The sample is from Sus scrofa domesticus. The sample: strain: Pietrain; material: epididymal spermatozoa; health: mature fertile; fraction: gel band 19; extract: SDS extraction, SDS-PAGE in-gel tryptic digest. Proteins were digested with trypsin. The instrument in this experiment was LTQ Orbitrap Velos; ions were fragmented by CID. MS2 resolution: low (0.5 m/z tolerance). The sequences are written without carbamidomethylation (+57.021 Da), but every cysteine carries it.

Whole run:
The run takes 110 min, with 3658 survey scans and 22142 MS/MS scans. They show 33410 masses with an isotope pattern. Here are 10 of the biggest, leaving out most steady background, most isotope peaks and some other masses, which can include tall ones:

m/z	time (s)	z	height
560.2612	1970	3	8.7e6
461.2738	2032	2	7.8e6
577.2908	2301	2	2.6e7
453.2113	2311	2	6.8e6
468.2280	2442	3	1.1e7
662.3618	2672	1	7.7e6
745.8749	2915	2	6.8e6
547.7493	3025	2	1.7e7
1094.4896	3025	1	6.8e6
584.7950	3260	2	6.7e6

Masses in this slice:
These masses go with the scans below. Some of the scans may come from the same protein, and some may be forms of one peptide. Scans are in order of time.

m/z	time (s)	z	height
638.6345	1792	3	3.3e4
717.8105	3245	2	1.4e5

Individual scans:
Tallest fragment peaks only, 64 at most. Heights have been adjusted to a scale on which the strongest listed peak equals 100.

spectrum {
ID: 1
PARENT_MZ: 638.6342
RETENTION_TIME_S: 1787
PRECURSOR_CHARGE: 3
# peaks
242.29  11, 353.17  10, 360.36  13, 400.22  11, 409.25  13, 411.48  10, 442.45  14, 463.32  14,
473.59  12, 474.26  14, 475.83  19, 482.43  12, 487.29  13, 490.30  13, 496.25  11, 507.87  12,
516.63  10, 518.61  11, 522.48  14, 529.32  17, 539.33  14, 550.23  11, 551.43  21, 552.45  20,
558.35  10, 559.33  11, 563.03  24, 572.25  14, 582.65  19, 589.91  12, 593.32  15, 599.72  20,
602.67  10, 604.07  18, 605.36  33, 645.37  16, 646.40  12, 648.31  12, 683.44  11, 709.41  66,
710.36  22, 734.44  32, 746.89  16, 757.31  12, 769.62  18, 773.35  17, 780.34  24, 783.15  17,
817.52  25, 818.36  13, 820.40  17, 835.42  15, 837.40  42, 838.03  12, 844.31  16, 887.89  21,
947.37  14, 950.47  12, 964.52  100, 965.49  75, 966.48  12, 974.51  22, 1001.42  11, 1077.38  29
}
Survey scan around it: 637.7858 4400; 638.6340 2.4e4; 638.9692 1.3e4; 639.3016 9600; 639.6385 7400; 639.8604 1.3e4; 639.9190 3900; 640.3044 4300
Suggested sequence: REGFDETEIQSAEKM[Oxidation]K
Confidence: 99%
From: Polycystin-2-like protein 2 (PKD2L2, I3LK18)
Fragment assignments: 964.52: b8; 965.49: b8 iso1; 709.41: y6; 837.40: y7; 605.36: b5; 734.44: b6; 710.36: y6 iso1; 551.43: y4; 475.83: y8^2 or y12^3; 746.89: b13^2; 835.42: b7; 539.33: b9^2; 490.30: b4

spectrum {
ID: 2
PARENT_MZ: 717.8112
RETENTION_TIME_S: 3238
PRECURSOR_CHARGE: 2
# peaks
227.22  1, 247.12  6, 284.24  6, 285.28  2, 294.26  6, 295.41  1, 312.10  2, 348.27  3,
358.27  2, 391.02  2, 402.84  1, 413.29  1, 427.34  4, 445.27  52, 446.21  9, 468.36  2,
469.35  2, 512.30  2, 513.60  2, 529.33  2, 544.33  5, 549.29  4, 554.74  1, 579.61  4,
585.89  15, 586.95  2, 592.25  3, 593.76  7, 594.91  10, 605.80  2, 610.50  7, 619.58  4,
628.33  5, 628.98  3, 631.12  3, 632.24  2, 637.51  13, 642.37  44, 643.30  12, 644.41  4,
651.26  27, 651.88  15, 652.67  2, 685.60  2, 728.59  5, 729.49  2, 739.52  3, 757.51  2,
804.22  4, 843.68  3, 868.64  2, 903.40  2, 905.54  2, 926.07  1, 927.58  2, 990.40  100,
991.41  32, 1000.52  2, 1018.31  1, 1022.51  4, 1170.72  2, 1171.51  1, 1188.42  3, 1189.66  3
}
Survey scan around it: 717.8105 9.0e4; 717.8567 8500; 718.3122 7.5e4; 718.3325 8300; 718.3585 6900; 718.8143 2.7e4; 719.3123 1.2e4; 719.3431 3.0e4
Suggested sequence: RQCM[Oxidation]DPWPTLD
Confidence: 99%
From: WAP domain-containing protein (A0A8D0XEN3)
Fragment assignments: 990.40: y8; 445.27: y4; 642.37: b10-H2O^2; 991.41: y8 iso1; 651.26: b10^2; 585.89: b9-H2O^2; 594.91: b9^2; 446.21: y4 iso1; 247.12: y2; 804.22: b6; 592.25: b4; 1188.42: b9; 348.27: y3

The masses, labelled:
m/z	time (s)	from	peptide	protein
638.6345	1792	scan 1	REGFDETEIQSAEKM[Oxidation]K	PKD2L2
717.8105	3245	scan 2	RQCM[Oxidation]DPWPTLD	WAP domain-containing protein (A0A8D0XEN3)